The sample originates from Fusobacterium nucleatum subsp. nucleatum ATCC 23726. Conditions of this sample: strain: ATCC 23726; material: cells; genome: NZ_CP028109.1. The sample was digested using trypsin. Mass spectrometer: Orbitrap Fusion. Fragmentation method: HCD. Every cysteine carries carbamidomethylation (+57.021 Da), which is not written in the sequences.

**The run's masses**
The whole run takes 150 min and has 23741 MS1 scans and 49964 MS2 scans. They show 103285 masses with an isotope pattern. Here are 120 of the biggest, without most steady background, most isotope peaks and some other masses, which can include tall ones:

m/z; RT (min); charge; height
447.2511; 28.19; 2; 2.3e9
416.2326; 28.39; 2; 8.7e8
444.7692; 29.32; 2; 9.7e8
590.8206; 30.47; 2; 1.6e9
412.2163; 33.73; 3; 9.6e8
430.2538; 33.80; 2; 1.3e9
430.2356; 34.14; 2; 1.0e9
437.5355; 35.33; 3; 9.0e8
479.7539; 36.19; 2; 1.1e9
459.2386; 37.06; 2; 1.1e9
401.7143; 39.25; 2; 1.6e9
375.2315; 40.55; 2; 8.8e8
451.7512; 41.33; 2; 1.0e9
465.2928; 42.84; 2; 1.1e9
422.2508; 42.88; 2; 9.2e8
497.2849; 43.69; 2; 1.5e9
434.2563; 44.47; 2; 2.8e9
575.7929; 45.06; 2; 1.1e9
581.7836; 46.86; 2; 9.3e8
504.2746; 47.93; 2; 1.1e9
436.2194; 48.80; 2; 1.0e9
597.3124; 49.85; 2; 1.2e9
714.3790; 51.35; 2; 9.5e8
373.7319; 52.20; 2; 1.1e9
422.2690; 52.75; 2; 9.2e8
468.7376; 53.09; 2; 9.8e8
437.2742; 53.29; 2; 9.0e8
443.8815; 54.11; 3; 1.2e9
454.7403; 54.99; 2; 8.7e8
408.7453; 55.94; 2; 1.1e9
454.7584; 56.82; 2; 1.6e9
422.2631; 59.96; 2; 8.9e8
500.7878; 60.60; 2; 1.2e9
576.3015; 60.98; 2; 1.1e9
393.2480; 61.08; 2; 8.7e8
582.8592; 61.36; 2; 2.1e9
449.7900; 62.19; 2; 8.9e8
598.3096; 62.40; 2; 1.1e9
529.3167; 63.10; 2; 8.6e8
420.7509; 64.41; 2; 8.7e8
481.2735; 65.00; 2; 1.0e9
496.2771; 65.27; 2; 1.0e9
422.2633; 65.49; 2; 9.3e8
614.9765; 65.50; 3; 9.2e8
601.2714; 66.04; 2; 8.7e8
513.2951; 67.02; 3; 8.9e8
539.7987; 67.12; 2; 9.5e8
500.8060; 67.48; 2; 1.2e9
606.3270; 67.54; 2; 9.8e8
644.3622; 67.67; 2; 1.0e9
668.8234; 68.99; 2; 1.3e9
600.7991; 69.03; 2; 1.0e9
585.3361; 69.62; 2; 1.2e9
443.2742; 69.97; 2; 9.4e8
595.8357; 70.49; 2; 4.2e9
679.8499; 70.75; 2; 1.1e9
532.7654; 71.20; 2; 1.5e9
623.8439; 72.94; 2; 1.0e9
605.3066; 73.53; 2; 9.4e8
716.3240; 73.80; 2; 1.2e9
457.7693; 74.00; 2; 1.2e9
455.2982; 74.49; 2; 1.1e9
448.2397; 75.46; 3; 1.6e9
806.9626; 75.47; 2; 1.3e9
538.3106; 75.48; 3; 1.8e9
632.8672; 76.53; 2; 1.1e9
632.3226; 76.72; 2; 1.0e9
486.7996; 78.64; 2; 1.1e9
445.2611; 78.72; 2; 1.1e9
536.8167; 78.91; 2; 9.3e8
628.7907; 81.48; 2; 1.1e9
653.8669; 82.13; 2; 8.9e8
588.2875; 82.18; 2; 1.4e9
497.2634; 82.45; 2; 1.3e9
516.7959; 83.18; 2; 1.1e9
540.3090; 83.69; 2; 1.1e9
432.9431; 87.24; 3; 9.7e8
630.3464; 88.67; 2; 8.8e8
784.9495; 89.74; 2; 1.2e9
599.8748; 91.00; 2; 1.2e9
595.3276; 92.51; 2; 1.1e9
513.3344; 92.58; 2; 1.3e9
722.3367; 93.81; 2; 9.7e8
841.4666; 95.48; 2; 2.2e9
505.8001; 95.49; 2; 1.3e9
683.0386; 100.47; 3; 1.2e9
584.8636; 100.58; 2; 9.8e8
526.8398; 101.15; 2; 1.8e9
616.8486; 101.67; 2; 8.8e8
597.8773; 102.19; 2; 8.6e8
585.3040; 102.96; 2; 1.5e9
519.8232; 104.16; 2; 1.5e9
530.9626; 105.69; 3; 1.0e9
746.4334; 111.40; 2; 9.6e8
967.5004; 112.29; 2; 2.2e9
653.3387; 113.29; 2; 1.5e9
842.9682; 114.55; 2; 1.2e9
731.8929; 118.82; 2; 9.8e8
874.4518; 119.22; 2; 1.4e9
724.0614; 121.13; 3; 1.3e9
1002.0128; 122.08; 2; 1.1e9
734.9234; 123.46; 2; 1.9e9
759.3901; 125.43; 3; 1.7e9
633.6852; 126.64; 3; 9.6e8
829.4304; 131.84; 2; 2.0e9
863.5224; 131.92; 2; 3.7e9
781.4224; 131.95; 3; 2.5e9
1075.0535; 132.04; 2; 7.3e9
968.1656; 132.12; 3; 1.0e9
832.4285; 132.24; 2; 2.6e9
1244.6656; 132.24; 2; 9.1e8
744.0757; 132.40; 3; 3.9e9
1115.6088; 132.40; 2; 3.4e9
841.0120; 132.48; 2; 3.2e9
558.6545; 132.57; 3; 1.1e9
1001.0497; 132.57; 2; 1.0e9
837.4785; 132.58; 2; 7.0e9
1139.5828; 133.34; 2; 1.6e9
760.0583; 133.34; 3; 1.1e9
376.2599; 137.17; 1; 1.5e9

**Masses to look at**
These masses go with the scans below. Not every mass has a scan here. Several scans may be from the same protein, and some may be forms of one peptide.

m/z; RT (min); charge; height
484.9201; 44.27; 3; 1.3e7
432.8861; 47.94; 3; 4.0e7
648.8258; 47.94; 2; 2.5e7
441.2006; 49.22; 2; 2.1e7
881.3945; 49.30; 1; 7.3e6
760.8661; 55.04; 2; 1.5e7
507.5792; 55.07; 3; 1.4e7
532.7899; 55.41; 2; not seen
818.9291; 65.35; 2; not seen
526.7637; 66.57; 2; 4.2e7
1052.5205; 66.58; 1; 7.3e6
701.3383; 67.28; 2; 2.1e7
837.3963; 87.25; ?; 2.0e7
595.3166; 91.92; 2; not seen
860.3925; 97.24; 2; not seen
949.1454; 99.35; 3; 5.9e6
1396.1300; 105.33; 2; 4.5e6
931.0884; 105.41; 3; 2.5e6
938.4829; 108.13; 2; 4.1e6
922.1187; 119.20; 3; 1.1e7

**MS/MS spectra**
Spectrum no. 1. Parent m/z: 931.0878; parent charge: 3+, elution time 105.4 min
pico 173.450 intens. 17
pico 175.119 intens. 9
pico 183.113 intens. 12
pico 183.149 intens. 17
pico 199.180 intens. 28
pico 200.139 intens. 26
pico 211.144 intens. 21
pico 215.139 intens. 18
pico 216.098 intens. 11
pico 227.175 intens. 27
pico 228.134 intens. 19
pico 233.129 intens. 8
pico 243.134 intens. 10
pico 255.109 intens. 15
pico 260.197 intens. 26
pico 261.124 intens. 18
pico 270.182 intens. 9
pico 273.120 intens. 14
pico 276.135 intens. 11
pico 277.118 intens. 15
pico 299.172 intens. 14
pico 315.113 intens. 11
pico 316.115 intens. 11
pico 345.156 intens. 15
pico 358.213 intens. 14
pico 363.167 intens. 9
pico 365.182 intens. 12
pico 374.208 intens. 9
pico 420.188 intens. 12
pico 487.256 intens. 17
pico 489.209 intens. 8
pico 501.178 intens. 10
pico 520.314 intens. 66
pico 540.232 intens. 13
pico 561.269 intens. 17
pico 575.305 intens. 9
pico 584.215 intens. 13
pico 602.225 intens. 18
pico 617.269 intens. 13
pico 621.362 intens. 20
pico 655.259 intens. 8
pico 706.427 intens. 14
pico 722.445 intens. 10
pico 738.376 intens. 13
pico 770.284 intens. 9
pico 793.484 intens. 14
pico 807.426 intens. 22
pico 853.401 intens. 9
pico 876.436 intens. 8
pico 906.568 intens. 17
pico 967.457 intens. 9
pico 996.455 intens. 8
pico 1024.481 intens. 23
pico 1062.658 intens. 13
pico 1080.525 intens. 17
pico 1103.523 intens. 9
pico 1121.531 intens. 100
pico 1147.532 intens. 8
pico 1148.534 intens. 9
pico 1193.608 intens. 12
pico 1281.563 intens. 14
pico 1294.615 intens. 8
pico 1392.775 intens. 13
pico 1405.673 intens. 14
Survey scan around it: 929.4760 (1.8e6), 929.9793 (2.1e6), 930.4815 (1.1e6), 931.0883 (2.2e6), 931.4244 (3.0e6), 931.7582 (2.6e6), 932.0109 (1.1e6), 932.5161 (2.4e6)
Peaks accounted for: 260.197: y2 | 520.314: y4 | 621.362: y5 | 807.426: y7 | 967.457: y8 | 1024.481: y9 | 561.269: y10²⁺ | 1281.563: y11 | 273.120: b3 | 420.188: b4 | 1121.531: b10 | 255.109: b3-H2O | 489.209: b5-H2O | 617.269: b6-H2O | 1103.523: b10-H2O | 315.113: CPG internal | 345.156: SQF-H2O internal | 358.213: PLF internal | 363.167: SQF internal | 374.208: PYL internal | 487.256: PLFE internal | 501.178: PGCGE internal | 602.225: PGCGET internal
Call: GSQFSQPLFEFNGACPGCGETPYLK (confidence 90%)
Protein: Pyruvate synthase (nifJ, D5RDA3)
Further peaks fit a co-eluting peptide: QVATATNDGVIATTFILK [z=2] - 228.134: b2 | 299.172: b3 | 722.445: y6 | 793.484: y7 | 906.568: y8 | 1062.658: y10 | 1392.775: y13

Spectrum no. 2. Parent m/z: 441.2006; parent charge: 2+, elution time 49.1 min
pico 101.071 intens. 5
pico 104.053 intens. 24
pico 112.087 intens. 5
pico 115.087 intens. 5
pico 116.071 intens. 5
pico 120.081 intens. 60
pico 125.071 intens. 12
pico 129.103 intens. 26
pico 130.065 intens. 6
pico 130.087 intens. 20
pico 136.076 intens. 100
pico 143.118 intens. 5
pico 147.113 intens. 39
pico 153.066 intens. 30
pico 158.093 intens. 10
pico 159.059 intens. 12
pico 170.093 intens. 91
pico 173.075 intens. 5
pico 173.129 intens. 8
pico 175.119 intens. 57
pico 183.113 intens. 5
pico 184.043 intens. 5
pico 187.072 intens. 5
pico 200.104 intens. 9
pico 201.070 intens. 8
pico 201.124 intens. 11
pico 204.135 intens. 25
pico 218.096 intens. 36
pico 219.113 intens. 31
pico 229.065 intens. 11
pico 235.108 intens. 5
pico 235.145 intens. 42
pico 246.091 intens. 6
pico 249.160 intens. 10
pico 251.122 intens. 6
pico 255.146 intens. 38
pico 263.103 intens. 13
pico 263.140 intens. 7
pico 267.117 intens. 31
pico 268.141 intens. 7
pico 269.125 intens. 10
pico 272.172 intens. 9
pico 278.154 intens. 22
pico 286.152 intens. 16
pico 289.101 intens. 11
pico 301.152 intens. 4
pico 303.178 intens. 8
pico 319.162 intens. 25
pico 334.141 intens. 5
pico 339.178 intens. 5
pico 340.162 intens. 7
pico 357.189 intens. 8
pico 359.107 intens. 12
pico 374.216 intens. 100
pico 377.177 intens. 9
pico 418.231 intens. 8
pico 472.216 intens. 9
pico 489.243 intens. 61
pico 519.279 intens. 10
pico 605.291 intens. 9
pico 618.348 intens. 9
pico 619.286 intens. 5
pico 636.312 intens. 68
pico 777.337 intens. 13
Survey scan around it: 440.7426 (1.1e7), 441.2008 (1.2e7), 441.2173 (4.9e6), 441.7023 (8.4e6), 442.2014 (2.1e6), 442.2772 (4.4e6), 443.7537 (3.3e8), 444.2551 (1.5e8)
Peaks accounted for: 175.119: y1 | 303.178: y2 | 374.216: y3 | 489.243: y4 | 636.312: y5 | 246.091: b2 | 158.093: y1-NH3 | 286.152: y2-NH3 | 357.189: y3-NH3 | 472.216: y4-NH3 | 619.286: y5-NH3 | 229.065: b2-NH3 | 218.096: a2 | 334.141: FDA internal | 101.071: imm(Q) | 104.053: imm(M) | 112.087: imm(R-NH3) | 120.081: imm(F)
Call: NMFDAQR (confidence 99%)
Protein: Pyruvate synthase (nifJ, D5RDA3)

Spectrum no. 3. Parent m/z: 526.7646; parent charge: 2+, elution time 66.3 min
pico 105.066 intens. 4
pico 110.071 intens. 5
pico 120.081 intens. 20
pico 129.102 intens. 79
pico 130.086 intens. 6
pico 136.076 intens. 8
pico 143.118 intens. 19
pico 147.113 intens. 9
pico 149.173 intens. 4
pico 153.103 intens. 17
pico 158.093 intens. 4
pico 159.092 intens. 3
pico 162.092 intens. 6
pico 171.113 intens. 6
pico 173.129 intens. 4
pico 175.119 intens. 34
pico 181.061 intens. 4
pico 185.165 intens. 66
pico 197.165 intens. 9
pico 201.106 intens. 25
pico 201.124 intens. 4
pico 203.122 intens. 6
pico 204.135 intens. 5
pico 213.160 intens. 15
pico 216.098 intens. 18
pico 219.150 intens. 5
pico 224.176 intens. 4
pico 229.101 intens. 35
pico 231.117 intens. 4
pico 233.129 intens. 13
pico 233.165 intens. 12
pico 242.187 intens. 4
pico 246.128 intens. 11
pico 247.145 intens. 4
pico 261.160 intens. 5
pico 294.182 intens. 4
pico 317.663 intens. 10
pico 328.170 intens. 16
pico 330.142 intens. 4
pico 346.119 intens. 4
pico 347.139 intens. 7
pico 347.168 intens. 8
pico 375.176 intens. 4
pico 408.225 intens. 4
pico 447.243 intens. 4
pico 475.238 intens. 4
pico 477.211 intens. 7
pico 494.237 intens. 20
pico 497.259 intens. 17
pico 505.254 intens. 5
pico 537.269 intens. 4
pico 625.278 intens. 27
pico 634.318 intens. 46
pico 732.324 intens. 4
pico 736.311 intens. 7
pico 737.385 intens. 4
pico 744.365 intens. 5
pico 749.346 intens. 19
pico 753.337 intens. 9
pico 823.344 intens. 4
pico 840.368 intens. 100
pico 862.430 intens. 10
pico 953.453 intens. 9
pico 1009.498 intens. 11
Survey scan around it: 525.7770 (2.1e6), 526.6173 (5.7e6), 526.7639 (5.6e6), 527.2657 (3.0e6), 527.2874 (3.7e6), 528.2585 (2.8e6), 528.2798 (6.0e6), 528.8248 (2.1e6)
Peaks accounted for: 175.119: y1 | 347.168: y3 | 494.237: y4 | 625.278: y5 | 753.337: y6 | 840.368: y7 | 953.453: y8 | 213.160: b2 | 158.093: y1-NH3 | 330.142: y3-NH3 | 477.211: y4-NH3 | 736.311: y6-NH3 | 823.344: y7-NH3 | 185.165: a2 | 347.139: SQM internal | 120.081: imm(F)
Call: VISQMFGDR (confidence 99%)
Protein: Pyruvate synthase (nifJ, D5RDA3)

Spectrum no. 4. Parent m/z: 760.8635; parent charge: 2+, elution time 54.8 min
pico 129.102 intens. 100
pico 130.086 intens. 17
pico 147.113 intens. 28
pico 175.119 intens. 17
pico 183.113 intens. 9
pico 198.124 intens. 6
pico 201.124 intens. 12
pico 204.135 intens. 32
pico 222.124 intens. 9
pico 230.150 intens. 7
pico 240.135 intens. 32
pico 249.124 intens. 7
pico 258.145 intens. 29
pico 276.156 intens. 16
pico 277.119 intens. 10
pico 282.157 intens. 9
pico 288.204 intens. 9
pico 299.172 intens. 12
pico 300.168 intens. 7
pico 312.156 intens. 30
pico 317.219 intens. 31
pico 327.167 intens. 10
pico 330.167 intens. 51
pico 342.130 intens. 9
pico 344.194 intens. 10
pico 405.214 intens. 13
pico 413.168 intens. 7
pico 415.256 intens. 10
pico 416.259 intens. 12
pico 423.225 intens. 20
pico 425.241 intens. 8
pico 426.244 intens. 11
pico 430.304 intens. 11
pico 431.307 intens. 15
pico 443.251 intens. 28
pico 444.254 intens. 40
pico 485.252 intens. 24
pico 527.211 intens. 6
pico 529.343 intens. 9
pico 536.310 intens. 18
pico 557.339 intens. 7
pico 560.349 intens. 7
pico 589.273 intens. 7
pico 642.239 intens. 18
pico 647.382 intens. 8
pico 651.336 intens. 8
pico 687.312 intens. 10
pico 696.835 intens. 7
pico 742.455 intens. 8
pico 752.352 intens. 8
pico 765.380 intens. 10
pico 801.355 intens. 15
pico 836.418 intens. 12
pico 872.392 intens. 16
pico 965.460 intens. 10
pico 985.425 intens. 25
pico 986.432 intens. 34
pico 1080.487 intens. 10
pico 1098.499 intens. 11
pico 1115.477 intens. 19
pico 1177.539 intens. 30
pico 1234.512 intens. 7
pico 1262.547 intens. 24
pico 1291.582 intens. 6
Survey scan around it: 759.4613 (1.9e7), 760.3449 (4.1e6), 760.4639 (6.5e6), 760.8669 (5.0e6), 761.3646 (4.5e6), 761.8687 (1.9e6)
Peaks accounted for: 147.113: y1 | 276.156: y2 | 423.225: y3 | 536.310: y4 | 651.336: y5 | 765.380: y6 | 836.418: y7 | 965.460: y8 | 1080.487: y9 | 1177.539: y10 | 589.273: y10²⁺ | 1291.582: y11 | 230.150: b2 | 344.194: b3 | 985.425: b9 | 1098.499: b10 | 129.102: y1-H2O | 130.086: y1-NH3 | 258.145: y2-H2O | 405.214: y3-H2O | 327.167: b3-NH3 | 752.352: precursor-NH3²⁺ | 342.130: PDE internal | 413.168: PDEA internal | 527.211: PDEAN internal | 642.239: PDEAND internal
Call: KTNPDEANDLFEK (confidence 99%)
Protein: Pyruvate synthase (nifJ, D5RDA3)
Further peaks fit a co-eluting peptide: EKFENANSDFYR [z=2] - 175.119: y1 | 485.252: y3 | 687.312: y5 | 801.355: y6 | 872.392: y7 | 986.432: y8 | 1115.477: y9 | 1262.547: y10

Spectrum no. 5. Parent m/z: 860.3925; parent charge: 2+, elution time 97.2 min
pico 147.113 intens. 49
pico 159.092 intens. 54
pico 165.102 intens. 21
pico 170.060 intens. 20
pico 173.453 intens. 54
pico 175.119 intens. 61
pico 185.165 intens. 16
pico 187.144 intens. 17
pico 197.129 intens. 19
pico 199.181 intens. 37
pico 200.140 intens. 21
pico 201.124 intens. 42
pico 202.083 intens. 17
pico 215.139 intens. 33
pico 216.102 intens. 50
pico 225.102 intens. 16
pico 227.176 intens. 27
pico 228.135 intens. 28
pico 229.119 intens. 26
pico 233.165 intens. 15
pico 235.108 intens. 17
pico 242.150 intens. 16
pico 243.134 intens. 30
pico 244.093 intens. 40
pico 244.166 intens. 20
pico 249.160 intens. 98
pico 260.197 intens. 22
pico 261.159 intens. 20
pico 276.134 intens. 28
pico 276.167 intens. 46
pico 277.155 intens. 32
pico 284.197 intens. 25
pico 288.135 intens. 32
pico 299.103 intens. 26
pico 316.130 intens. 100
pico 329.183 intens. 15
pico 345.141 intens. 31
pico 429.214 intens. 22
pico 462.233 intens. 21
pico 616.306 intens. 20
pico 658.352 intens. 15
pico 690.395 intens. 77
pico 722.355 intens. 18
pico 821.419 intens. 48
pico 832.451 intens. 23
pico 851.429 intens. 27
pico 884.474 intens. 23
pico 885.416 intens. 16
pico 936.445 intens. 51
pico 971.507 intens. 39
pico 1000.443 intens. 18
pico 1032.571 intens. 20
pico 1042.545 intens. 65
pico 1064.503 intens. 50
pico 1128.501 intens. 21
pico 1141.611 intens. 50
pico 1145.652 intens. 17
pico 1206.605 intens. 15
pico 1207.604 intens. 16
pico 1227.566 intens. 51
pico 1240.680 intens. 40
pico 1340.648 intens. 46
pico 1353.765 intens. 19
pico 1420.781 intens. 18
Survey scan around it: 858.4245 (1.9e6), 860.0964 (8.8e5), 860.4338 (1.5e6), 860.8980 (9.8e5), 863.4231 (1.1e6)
Peaks accounted for: 175.119: y1 | 276.167: y2 | 462.233: y4 | 722.355: y6 | 885.416: y7 | 1000.443: y8 | 1128.501: y9 | 316.130: b2 | 429.214: b3 | 658.352: y6-CH4SO | 821.419: y7-CH4SO | 936.445: y8-CH4SO | 1064.503: y9-CH4SO | 1227.566: y10-CH4SO | 1340.648: y11-CH4SO | 288.135: a2 | 159.092: imm(W)
Call: WELYQDYLM[+15.9949]GETR (confidence 99%)
Protein: Pyruvate synthase (nifJ, D5RDA3)

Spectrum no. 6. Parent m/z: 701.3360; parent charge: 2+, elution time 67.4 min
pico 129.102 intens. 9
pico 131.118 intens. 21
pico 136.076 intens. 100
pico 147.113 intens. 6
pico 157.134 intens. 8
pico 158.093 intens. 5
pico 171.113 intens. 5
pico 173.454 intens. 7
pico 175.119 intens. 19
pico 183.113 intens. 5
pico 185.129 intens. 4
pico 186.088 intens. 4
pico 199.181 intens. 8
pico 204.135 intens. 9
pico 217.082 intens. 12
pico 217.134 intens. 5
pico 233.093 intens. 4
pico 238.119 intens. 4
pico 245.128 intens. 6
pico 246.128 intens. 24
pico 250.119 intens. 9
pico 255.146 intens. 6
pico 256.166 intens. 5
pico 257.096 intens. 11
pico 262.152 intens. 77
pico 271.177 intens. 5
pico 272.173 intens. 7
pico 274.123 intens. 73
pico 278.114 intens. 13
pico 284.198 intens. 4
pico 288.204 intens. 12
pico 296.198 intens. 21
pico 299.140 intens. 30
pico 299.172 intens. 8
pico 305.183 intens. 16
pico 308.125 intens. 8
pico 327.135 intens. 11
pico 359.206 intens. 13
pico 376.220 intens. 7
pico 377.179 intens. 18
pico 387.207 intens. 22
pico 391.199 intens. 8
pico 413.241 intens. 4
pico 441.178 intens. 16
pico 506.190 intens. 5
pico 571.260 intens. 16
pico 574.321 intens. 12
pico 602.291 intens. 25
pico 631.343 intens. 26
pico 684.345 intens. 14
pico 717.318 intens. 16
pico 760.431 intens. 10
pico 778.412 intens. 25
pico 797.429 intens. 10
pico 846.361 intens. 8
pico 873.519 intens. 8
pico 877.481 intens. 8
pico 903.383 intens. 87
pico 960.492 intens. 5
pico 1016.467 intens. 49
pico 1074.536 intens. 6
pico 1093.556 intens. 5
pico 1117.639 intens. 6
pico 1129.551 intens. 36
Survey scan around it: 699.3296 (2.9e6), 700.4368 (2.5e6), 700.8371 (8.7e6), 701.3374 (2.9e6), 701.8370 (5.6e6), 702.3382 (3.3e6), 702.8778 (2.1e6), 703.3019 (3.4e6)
Peaks accounted for: -
Call: unknown
Some peaks fit a peptide that may have been co-isolated: SGYSEVFGPTATGK [z=2] - 147.113: y1 | 204.135: y2 | 305.183: y3 | 308.125: b3 | 376.220: y4 | 574.321: y6 | 631.343: y7 | 778.412: y8 | 877.481: y9 | 1093.556: y11

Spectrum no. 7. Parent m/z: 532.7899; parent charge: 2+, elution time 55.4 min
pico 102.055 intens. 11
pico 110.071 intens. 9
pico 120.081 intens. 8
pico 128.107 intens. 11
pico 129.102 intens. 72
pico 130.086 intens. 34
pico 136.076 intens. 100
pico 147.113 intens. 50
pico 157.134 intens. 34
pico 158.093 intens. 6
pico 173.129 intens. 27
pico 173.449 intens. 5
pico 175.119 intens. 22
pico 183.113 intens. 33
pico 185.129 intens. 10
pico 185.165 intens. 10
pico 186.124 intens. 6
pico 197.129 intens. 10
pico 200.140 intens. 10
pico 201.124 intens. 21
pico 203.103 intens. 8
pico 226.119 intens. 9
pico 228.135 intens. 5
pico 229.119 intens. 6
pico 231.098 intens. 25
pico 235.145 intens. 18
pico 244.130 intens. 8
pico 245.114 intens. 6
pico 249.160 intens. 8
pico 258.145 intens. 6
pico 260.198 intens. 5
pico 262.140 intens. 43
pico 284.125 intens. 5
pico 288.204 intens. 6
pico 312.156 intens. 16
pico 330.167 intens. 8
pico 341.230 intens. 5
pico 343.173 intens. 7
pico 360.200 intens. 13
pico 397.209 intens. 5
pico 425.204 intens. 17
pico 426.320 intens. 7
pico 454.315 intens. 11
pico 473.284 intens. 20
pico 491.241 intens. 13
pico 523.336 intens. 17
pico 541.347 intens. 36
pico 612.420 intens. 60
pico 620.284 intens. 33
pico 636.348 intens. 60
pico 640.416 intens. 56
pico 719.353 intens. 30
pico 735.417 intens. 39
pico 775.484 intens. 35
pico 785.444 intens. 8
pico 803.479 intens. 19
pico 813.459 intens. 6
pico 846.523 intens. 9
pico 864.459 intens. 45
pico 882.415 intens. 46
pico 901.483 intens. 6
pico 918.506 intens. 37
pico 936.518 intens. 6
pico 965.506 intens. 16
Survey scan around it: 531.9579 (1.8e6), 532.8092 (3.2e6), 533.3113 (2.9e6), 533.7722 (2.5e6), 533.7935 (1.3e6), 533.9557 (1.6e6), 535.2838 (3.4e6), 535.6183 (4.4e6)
Peaks accounted for: 175.119: y1 | 360.200: y3 | 473.284: y4 | 636.348: y5 | 735.417: y6 | 864.459: y7 | 965.506: y8 | 201.124: b2 | 330.167: b3 | 158.093: y1-NH3 | 343.173: y3-NH3 | 183.113: b2-H2O | 312.156: b3-H2O | 173.129: a2 | 102.055: imm(E) | 136.076: imm(Y)
Call: VTEVYINAR (confidence 99%)
Protein: Site-specific recombinase, phage integrase family (HMPREF0397_1317, D5RDN2)

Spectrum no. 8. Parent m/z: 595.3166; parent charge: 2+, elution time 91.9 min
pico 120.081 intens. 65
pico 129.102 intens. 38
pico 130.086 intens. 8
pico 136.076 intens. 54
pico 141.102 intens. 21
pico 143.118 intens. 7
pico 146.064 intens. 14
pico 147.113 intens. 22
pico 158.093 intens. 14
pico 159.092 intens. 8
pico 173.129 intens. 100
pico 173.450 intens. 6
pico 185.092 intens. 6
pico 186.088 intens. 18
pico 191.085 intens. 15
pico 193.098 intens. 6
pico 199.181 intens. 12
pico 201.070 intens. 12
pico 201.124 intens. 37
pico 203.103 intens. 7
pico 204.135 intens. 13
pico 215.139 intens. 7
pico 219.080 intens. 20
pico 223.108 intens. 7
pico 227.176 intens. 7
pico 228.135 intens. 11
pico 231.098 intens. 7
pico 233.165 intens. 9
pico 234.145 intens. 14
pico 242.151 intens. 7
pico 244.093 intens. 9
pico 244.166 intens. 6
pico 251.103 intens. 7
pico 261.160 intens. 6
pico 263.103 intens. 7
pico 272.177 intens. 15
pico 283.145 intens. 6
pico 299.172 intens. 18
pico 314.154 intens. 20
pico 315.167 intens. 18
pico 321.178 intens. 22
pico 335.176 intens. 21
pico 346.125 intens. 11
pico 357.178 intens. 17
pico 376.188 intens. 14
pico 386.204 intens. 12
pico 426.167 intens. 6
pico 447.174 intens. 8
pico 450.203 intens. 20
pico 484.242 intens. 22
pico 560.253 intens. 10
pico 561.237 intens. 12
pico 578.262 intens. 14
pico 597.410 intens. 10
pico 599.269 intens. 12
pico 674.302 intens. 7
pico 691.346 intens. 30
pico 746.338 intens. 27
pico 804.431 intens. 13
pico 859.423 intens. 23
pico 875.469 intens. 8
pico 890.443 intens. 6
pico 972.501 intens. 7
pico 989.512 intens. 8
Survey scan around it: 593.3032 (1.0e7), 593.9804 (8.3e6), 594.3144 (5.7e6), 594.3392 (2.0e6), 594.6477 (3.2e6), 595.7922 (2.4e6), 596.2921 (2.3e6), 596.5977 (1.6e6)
Peaks accounted for: 147.113: y1 | 204.135: y2 | 335.176: y3 | 450.203: y4 | 578.262: y5 | 691.346: y6 | 804.431: y7 | 875.469: y8 | 989.512: y9 | 201.124: b2 | 315.167: b3 | 386.204: b4 | 129.102: y1-H2O | 130.086: y1-NH3 | 560.253: y5-H2O | 561.237: y5-NH3 | 173.129: a2 | 299.172: LNA internal | 357.178: IQD internal
Call: SLNAIIQDMGK (confidence 99%)
Protein: Site-specific recombinase, phage integrase family (HMPREF0397_1317, D5RDN2)

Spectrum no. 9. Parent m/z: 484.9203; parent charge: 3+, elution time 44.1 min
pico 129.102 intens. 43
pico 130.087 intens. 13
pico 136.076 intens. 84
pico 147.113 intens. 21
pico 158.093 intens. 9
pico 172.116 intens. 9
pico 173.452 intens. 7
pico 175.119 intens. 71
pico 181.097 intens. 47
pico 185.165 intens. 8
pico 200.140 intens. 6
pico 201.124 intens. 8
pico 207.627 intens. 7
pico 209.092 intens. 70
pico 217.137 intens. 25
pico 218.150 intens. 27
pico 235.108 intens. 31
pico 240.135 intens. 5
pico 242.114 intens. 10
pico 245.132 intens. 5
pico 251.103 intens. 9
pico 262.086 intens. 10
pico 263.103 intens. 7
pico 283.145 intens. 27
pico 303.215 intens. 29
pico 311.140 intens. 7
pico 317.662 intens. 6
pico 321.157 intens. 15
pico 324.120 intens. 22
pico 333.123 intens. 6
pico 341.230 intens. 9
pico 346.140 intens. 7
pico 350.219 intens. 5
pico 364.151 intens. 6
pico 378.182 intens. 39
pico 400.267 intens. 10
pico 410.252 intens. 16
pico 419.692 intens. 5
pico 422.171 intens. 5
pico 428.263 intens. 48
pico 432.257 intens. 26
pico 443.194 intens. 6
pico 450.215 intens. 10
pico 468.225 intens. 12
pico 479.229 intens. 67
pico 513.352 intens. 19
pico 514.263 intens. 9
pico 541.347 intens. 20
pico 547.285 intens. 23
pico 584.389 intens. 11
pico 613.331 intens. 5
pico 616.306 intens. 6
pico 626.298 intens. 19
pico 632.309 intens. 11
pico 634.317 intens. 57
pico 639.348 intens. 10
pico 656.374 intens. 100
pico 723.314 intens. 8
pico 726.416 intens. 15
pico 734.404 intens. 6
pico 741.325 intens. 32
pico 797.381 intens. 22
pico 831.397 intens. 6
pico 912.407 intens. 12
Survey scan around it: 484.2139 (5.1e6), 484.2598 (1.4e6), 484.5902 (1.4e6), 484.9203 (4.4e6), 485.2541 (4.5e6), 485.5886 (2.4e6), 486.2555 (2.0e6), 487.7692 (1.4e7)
Peaks accounted for: 175.119: y1 | 303.215: y2 | 432.257: y3 | 547.285: y4 | 634.317: y5 | 317.662: y5²⁺ | 797.381: y6 | 912.407: y7 | 341.230: b3 | 428.263: b4 | 541.347: b5 | 656.374: b6 | 158.093: y1-NH3 | 207.627: y3-H2O²⁺ | 616.306: y5-H2O | 410.252: b4-H2O | 639.348: b6-NH3 | 400.267: a4 | 513.352: a5 | 201.124: SL internal | 251.103: YS internal | 136.076: imm(Y)
Call: RLASLDYSDEKR (confidence 99%)
Protein: Pyruvate synthase (nifJ, D5RDA3)
Further peaks fit a co-eluting peptide: EPDFTCAK [z=2] - 147.113: y1 | 218.150: y2 | 378.182: y3 | 479.229: y4 | 626.298: y5 | 741.325: y6

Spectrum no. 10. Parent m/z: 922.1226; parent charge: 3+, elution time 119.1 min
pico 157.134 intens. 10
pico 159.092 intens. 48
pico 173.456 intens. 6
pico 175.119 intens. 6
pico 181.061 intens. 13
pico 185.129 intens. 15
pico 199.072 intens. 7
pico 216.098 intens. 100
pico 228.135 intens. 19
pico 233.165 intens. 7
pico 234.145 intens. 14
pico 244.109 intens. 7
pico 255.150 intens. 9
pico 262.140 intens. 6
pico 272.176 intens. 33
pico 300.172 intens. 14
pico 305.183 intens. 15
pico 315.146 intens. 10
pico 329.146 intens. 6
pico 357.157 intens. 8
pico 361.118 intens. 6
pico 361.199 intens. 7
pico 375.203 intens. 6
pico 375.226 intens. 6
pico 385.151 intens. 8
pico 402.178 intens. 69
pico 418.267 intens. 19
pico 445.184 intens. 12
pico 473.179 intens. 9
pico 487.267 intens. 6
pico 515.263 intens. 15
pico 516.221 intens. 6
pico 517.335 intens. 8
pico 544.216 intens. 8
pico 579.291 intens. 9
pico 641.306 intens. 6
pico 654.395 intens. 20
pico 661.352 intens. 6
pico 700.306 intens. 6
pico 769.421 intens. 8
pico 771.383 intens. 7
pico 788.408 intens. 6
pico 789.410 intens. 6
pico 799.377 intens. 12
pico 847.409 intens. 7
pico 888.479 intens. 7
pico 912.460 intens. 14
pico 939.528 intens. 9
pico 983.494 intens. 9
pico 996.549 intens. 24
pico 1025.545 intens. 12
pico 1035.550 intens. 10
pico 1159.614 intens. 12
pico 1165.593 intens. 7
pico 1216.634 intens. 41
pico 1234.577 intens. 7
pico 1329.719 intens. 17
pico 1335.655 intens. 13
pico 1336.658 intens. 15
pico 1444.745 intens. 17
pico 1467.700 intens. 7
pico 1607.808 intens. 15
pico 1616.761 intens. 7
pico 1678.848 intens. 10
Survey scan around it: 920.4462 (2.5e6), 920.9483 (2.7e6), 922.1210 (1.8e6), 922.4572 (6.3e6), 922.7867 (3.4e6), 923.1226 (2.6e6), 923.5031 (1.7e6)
Peaks accounted for: 234.145: y2 | 305.183: y3 | 418.267: y4 | 517.335: y5 | 654.395: y6 | 769.421: y7 | 939.528: y9 | 996.549: y10 | 1159.614: y11 | 1216.634: y12 | 1329.719: y13 | 1444.745: y14 | 1607.808: y15 | 1678.848: y16 | 216.098: b2 | 402.178: b3 | 515.263: b4 | 199.072: b2-NH3 | 385.151: b3-NH3 | 487.267: a4 | 157.134: LA-CO internal | 185.129: LA internal | 228.135: GGL internal | 244.109: GW internal | 272.176: WI-CO internal | 300.172: WI internal | 315.146: QW internal | 329.146: VGGD internal | 159.092: imm(W)
Call: SQWIVGGDGWAYDIGYGGLDHVLASK (confidence 99%)
Protein: Pyruvate synthase (nifJ, D5RDA3)

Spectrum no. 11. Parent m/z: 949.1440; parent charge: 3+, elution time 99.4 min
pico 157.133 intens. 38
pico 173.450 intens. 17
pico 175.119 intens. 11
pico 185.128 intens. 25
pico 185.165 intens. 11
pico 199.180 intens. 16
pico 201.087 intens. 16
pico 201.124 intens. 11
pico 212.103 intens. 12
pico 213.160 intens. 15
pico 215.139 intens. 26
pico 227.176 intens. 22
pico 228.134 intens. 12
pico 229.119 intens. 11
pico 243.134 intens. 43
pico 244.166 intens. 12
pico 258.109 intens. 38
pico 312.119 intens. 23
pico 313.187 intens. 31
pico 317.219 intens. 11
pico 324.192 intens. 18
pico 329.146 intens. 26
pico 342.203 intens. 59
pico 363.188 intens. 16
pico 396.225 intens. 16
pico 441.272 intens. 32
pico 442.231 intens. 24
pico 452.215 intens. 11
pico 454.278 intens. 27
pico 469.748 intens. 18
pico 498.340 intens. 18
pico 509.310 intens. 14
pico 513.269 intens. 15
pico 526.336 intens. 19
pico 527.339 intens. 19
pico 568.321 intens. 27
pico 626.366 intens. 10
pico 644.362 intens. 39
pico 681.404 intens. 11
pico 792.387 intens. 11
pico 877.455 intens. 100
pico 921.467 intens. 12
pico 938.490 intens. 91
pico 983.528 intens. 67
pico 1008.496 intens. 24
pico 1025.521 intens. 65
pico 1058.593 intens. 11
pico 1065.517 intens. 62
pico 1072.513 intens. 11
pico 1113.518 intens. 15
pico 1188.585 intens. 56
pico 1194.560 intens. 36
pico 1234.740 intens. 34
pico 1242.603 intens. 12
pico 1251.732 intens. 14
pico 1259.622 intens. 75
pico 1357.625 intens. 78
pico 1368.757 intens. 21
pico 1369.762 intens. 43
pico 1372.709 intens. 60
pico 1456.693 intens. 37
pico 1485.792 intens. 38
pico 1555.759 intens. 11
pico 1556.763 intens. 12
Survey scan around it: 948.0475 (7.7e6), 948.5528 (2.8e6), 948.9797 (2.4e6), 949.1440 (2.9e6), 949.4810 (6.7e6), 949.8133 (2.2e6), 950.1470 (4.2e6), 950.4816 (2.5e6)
Peaks accounted for: 317.219: y3 | 454.278: y4 | 568.321: y5 | 681.404: y6 | 938.490: y8 | 469.748: y8²⁺ | 1025.521: y9 | 1188.585: y10 | 1259.622: y11 | 1372.709: y12 | 1485.792: y13 | 185.128: b2 | 313.187: b3 | 442.231: b4 | 513.269: b5 | 921.467: y8-NH3 | 1008.496: y9-NH3 | 1242.603: y11-NH3 | 1456.693: b14-NH3 | 157.133: a2 | 329.146: QEA internal
Call: AIQEAESYNGPSIIIAYSPCINHGIK (confidence 99%)
Protein: Pyruvate synthase (nifJ, D5RDA3)
Further peaks fit a co-eluting peptide: EIVVVYEGMPSYGGLAGR [z=2] - 175.119: y1 | 243.134: b2 | 342.203: b3 | 441.272: b4 | 877.455: y9 | 1065.517: y11 | 1194.560: y12 | 1357.625: y13 | 1555.759: y15

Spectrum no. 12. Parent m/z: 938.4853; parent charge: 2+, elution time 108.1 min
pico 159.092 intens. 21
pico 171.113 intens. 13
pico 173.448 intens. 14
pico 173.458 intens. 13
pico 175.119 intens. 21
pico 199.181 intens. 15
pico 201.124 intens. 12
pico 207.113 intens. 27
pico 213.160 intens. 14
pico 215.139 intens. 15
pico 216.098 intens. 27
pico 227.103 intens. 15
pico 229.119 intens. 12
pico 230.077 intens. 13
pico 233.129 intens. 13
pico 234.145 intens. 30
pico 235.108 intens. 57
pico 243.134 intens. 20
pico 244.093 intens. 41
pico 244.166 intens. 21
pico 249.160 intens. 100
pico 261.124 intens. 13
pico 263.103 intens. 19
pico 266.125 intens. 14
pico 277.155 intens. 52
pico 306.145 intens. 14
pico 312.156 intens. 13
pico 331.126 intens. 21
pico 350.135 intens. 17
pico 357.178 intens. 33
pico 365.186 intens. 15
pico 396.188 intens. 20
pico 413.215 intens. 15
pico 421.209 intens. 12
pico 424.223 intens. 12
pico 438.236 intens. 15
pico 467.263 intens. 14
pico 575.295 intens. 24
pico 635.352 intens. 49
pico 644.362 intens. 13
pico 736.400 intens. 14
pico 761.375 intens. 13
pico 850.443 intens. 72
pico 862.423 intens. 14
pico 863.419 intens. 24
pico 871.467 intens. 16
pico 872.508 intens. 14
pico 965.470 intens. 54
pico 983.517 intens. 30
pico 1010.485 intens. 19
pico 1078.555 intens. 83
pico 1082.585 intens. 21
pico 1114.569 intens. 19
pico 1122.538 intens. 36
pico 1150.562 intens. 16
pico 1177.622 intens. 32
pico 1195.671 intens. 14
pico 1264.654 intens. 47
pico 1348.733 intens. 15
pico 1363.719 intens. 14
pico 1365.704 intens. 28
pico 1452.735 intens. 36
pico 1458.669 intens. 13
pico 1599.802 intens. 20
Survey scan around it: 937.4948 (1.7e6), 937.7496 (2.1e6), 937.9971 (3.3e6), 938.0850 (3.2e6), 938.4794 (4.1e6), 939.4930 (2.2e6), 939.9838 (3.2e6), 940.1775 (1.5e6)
Peaks accounted for: 175.119: y1 | 635.352: y5 | 736.400: y6 | 850.443: y7 | 965.470: y8 | 1078.555: y9 | 1177.622: y10 | 1264.654: y11 | 1365.704: y12 | 1452.735: y13 | 1599.802: y14 | 277.155: b2 | 424.223: b3 | 249.160: a2 | 201.124: LS internal | 207.113: FS-CO internal | 213.160: VL internal | 216.098: NT internal | 229.119: LD internal | 230.077: DN internal | 235.108: FS internal | 331.126: DNT internal
Call: YIFSTSVLDNTPLSYR (confidence 90%)
Protein: Site-specific recombinase, phage integrase family (HMPREF0397_1317, D5RDN2)

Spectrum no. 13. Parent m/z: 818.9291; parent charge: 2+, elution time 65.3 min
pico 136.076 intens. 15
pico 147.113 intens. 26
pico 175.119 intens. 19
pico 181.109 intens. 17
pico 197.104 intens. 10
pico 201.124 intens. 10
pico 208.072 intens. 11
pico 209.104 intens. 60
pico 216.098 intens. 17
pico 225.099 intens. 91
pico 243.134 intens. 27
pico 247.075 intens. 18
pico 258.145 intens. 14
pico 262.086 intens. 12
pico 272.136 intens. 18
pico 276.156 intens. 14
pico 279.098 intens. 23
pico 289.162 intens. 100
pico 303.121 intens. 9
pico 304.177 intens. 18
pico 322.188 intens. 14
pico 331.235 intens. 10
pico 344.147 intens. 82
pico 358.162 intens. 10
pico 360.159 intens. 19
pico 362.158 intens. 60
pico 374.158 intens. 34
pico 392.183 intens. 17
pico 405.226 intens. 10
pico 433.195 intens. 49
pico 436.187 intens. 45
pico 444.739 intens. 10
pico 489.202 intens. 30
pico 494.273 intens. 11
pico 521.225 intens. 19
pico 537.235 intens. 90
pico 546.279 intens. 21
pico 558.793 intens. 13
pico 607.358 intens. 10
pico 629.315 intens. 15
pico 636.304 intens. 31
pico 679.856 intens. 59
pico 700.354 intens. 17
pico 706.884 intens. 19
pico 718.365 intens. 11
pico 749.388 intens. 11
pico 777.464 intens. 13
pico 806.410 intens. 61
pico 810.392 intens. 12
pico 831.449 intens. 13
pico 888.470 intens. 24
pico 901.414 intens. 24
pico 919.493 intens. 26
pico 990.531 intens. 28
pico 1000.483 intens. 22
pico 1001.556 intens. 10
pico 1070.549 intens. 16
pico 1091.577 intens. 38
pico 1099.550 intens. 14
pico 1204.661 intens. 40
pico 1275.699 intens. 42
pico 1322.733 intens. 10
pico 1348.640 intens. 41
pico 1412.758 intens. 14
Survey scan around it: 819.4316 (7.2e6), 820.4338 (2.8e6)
Peaks accounted for: 147.113: y1 | 276.156: y2 | 436.187: y3 | 537.235: y4 | 636.304: y5 | 749.388: y6 | 806.410: y7 | 919.493: y8 | 990.531: y9 | 1091.577: y10 | 1204.661: y11 | 1275.699: y12 | 1412.758: y13 | 706.884: y13²⁺ | 225.099: b2 | 362.158: b3 | 433.195: b4 | 546.279: b5 | 718.365: b7 | 831.449: b8 | 888.470: b9 | 444.739: b9²⁺ | 1001.556: b10 | 258.145: y2-H2O | 344.147: b3-H2O | 629.315: b6-H2O | 700.354: b7-H2O | 197.104: a2 | 181.109: HA-CO internal | 201.124: VT internal | 209.104: HA internal | 262.086: TC internal | 322.188: HAL internal
Call: SHHALTAIGLVTCEK (confidence 99%)
Protein: Large ribosomal subunit protein bL32 (rpmF, Q8RDX9)

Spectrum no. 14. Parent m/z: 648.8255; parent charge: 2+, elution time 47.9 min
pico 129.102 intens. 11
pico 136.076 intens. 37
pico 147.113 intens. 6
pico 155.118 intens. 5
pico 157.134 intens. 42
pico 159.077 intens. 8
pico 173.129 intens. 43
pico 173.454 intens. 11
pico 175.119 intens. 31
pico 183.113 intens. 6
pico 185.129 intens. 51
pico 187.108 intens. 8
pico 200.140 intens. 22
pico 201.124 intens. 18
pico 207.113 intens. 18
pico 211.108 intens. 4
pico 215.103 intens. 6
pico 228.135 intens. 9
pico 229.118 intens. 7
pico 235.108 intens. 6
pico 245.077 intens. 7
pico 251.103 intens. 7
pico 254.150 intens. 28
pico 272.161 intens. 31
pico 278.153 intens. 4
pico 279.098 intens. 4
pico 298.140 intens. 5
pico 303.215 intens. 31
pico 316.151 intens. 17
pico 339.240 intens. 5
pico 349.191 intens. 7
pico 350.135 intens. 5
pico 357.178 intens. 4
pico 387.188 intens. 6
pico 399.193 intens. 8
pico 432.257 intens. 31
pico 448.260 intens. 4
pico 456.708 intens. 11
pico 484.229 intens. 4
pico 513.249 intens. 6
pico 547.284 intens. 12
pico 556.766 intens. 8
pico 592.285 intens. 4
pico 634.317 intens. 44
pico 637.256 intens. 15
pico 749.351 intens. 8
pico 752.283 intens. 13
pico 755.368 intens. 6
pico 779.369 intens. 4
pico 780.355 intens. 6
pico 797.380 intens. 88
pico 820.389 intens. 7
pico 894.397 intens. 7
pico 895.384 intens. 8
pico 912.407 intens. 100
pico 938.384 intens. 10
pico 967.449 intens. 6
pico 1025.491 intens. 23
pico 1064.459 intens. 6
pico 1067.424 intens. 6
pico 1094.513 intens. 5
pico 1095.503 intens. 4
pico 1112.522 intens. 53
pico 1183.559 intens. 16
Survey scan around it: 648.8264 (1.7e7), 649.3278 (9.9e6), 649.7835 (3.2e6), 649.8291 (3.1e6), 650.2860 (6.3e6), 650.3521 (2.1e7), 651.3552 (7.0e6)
Relative to scan 9, this peptide measures about 156.10 Da lighter. The peaks in common include scan 9's y1, y2, y3, y4, y5, y6 and y7. Shifted by that mass: scan 9's b3 to 185.129 (b2 here), b4 to 272.161 (b3 here).
Peaks accounted for: 175.119: y1 | 303.215: y2 | 432.257: y3 | 547.284: y4 | 634.317: y5 | 797.380: y6 | 399.193: y6²⁺ | 912.407: y7 | 456.708: y7²⁺ | 1025.491: y8 | 513.249: y8²⁺ | 1112.522: y9 | 556.766: y9²⁺ | 1183.559: y10 | 592.285: y10²⁺ | 185.129: b2 | 272.161: b3 | 779.369: y6-H2O | 780.355: y6-NH3 | 894.397: y7-H2O | 895.384: y7-NH3 | 1094.513: y9-H2O | 1095.503: y9-NH3 | 254.150: b3-H2O | 157.134: a2 | 159.077: AS internal | 173.129: SL-CO internal | 183.113: SL-H2O internal | 201.124: SL internal | 229.118: LD internal | 245.077: DE internal | 251.103: YS internal | 279.098: DY internal | 298.140: SLD-H2O internal | 316.151: SLD internal | 387.188: ASLD internal | 136.076: imm(Y)
Call: LASLDYSDEKR (confidence 99%)
Protein: Pyruvate synthase (nifJ, D5RDA3)

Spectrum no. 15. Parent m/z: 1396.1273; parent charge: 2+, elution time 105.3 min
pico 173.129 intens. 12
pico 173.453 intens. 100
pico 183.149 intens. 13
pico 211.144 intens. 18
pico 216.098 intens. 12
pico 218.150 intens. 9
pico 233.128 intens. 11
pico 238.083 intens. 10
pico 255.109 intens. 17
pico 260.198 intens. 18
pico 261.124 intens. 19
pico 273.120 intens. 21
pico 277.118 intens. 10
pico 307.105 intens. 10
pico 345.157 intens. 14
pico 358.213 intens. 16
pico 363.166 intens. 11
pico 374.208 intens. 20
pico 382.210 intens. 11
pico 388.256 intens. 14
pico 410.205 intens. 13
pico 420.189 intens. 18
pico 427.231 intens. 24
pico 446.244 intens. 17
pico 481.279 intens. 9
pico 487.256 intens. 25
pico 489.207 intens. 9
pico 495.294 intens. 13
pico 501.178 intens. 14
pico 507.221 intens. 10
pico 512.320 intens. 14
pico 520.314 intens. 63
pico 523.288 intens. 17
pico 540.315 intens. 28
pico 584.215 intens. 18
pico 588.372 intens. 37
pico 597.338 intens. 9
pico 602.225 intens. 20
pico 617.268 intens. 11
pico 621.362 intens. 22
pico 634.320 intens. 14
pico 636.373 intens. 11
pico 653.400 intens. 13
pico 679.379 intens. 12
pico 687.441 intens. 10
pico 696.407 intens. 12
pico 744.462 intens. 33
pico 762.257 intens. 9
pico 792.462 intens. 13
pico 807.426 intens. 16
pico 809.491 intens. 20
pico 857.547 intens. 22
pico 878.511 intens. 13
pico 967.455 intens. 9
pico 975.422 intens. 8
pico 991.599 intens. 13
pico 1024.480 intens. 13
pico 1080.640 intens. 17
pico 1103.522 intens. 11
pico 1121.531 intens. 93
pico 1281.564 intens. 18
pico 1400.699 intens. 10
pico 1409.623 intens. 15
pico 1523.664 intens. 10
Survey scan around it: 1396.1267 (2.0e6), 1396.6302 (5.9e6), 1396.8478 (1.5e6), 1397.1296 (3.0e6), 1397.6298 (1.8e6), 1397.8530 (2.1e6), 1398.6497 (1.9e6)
The same neutral mass as scan 1, at another charge and at about the same time. Recurring here: scan 1's b10, y2, y4, y5, y7, y8, y9 and y11.
Peaks accounted for: 260.198: y2 | 520.314: y4 | 621.362: y5 | 807.426: y7 | 967.455: y8 | 1024.480: y9 | 1281.564: y11 | 1409.623: y13 | 1523.664: y14 | 273.120: b3 | 420.189: b4 | 507.221: b5 | 1121.531: b10 | 255.109: b3-H2O | 489.207: b5-H2O | 617.268: b6-H2O | 1103.522: b10-H2O | 345.157: SQF-H2O internal | 358.213: PLF internal | 363.166: SQF internal | 374.208: PYL internal | 487.256: PLFE internal | 501.178: PGCGE internal | 602.225: PGCGET internal
Call: GSQFSQPLFEFNGACPGCGETPYLK (confidence 99%)
Protein: Pyruvate synthase (nifJ, D5RDA3)

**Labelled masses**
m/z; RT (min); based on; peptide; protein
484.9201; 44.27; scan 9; RLASLDYSDEKR; nifJ
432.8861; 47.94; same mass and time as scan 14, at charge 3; LASLDYSDEKR; nifJ
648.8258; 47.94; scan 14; LASLDYSDEKR; nifJ
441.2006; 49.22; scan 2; NMFDAQR; nifJ
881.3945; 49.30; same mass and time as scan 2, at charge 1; NMFDAQR; nifJ
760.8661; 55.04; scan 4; KTNPDEANDLFEK; nifJ
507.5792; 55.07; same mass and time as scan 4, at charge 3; KTNPDEANDLFEK; nifJ
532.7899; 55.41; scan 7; VTEVYINAR; Site-specific recombinase, phage integrase family (D5RDN2)
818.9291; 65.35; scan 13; SHHALTAIGLVTCEK; rpmF
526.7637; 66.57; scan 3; VISQMFGDR; nifJ
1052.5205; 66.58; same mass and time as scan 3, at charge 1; VISQMFGDR; nifJ
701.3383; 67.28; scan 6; not assigned; -
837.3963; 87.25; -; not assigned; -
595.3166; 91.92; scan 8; SLNAIIQDMGK; Site-specific recombinase, phage integrase family (D5RDN2)
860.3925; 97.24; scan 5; WELYQDYLM[+15.9949]GETR; nifJ
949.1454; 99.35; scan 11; AIQEAESYNGPSIIIAYSPCINHGIK; nifJ
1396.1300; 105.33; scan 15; GSQFSQPLFEFNGACPGCGETPYLK; nifJ
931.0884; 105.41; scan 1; GSQFSQPLFEFNGACPGCGETPYLK; nifJ
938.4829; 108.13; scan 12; YIFSTSVLDNTPLSYR; Site-specific recombinase, phage integrase family (D5RDN2)
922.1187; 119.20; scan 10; SQWIVGGDGWAYDIGYGGLDHVLASK; nifJ

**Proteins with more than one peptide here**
- Scans 1, 2, 3, 4, 5, 9, 10, 11, 14 and 15: 9 peptides of Pyruvate synthase (nifJ, D5RDA3). These scans cover residues 812-845, 969-994, 1065-1090, 1135-1147, 1153-1172 and 1179-1190 of its 1190 residues.
- Scans 7, 8 and 12: 3 peptides of Site-specific recombinase, phage integrase family (HMPREF0397_1317, D5RDN2). These scans cover residues 245-271 and 311-319 of its 338 residues.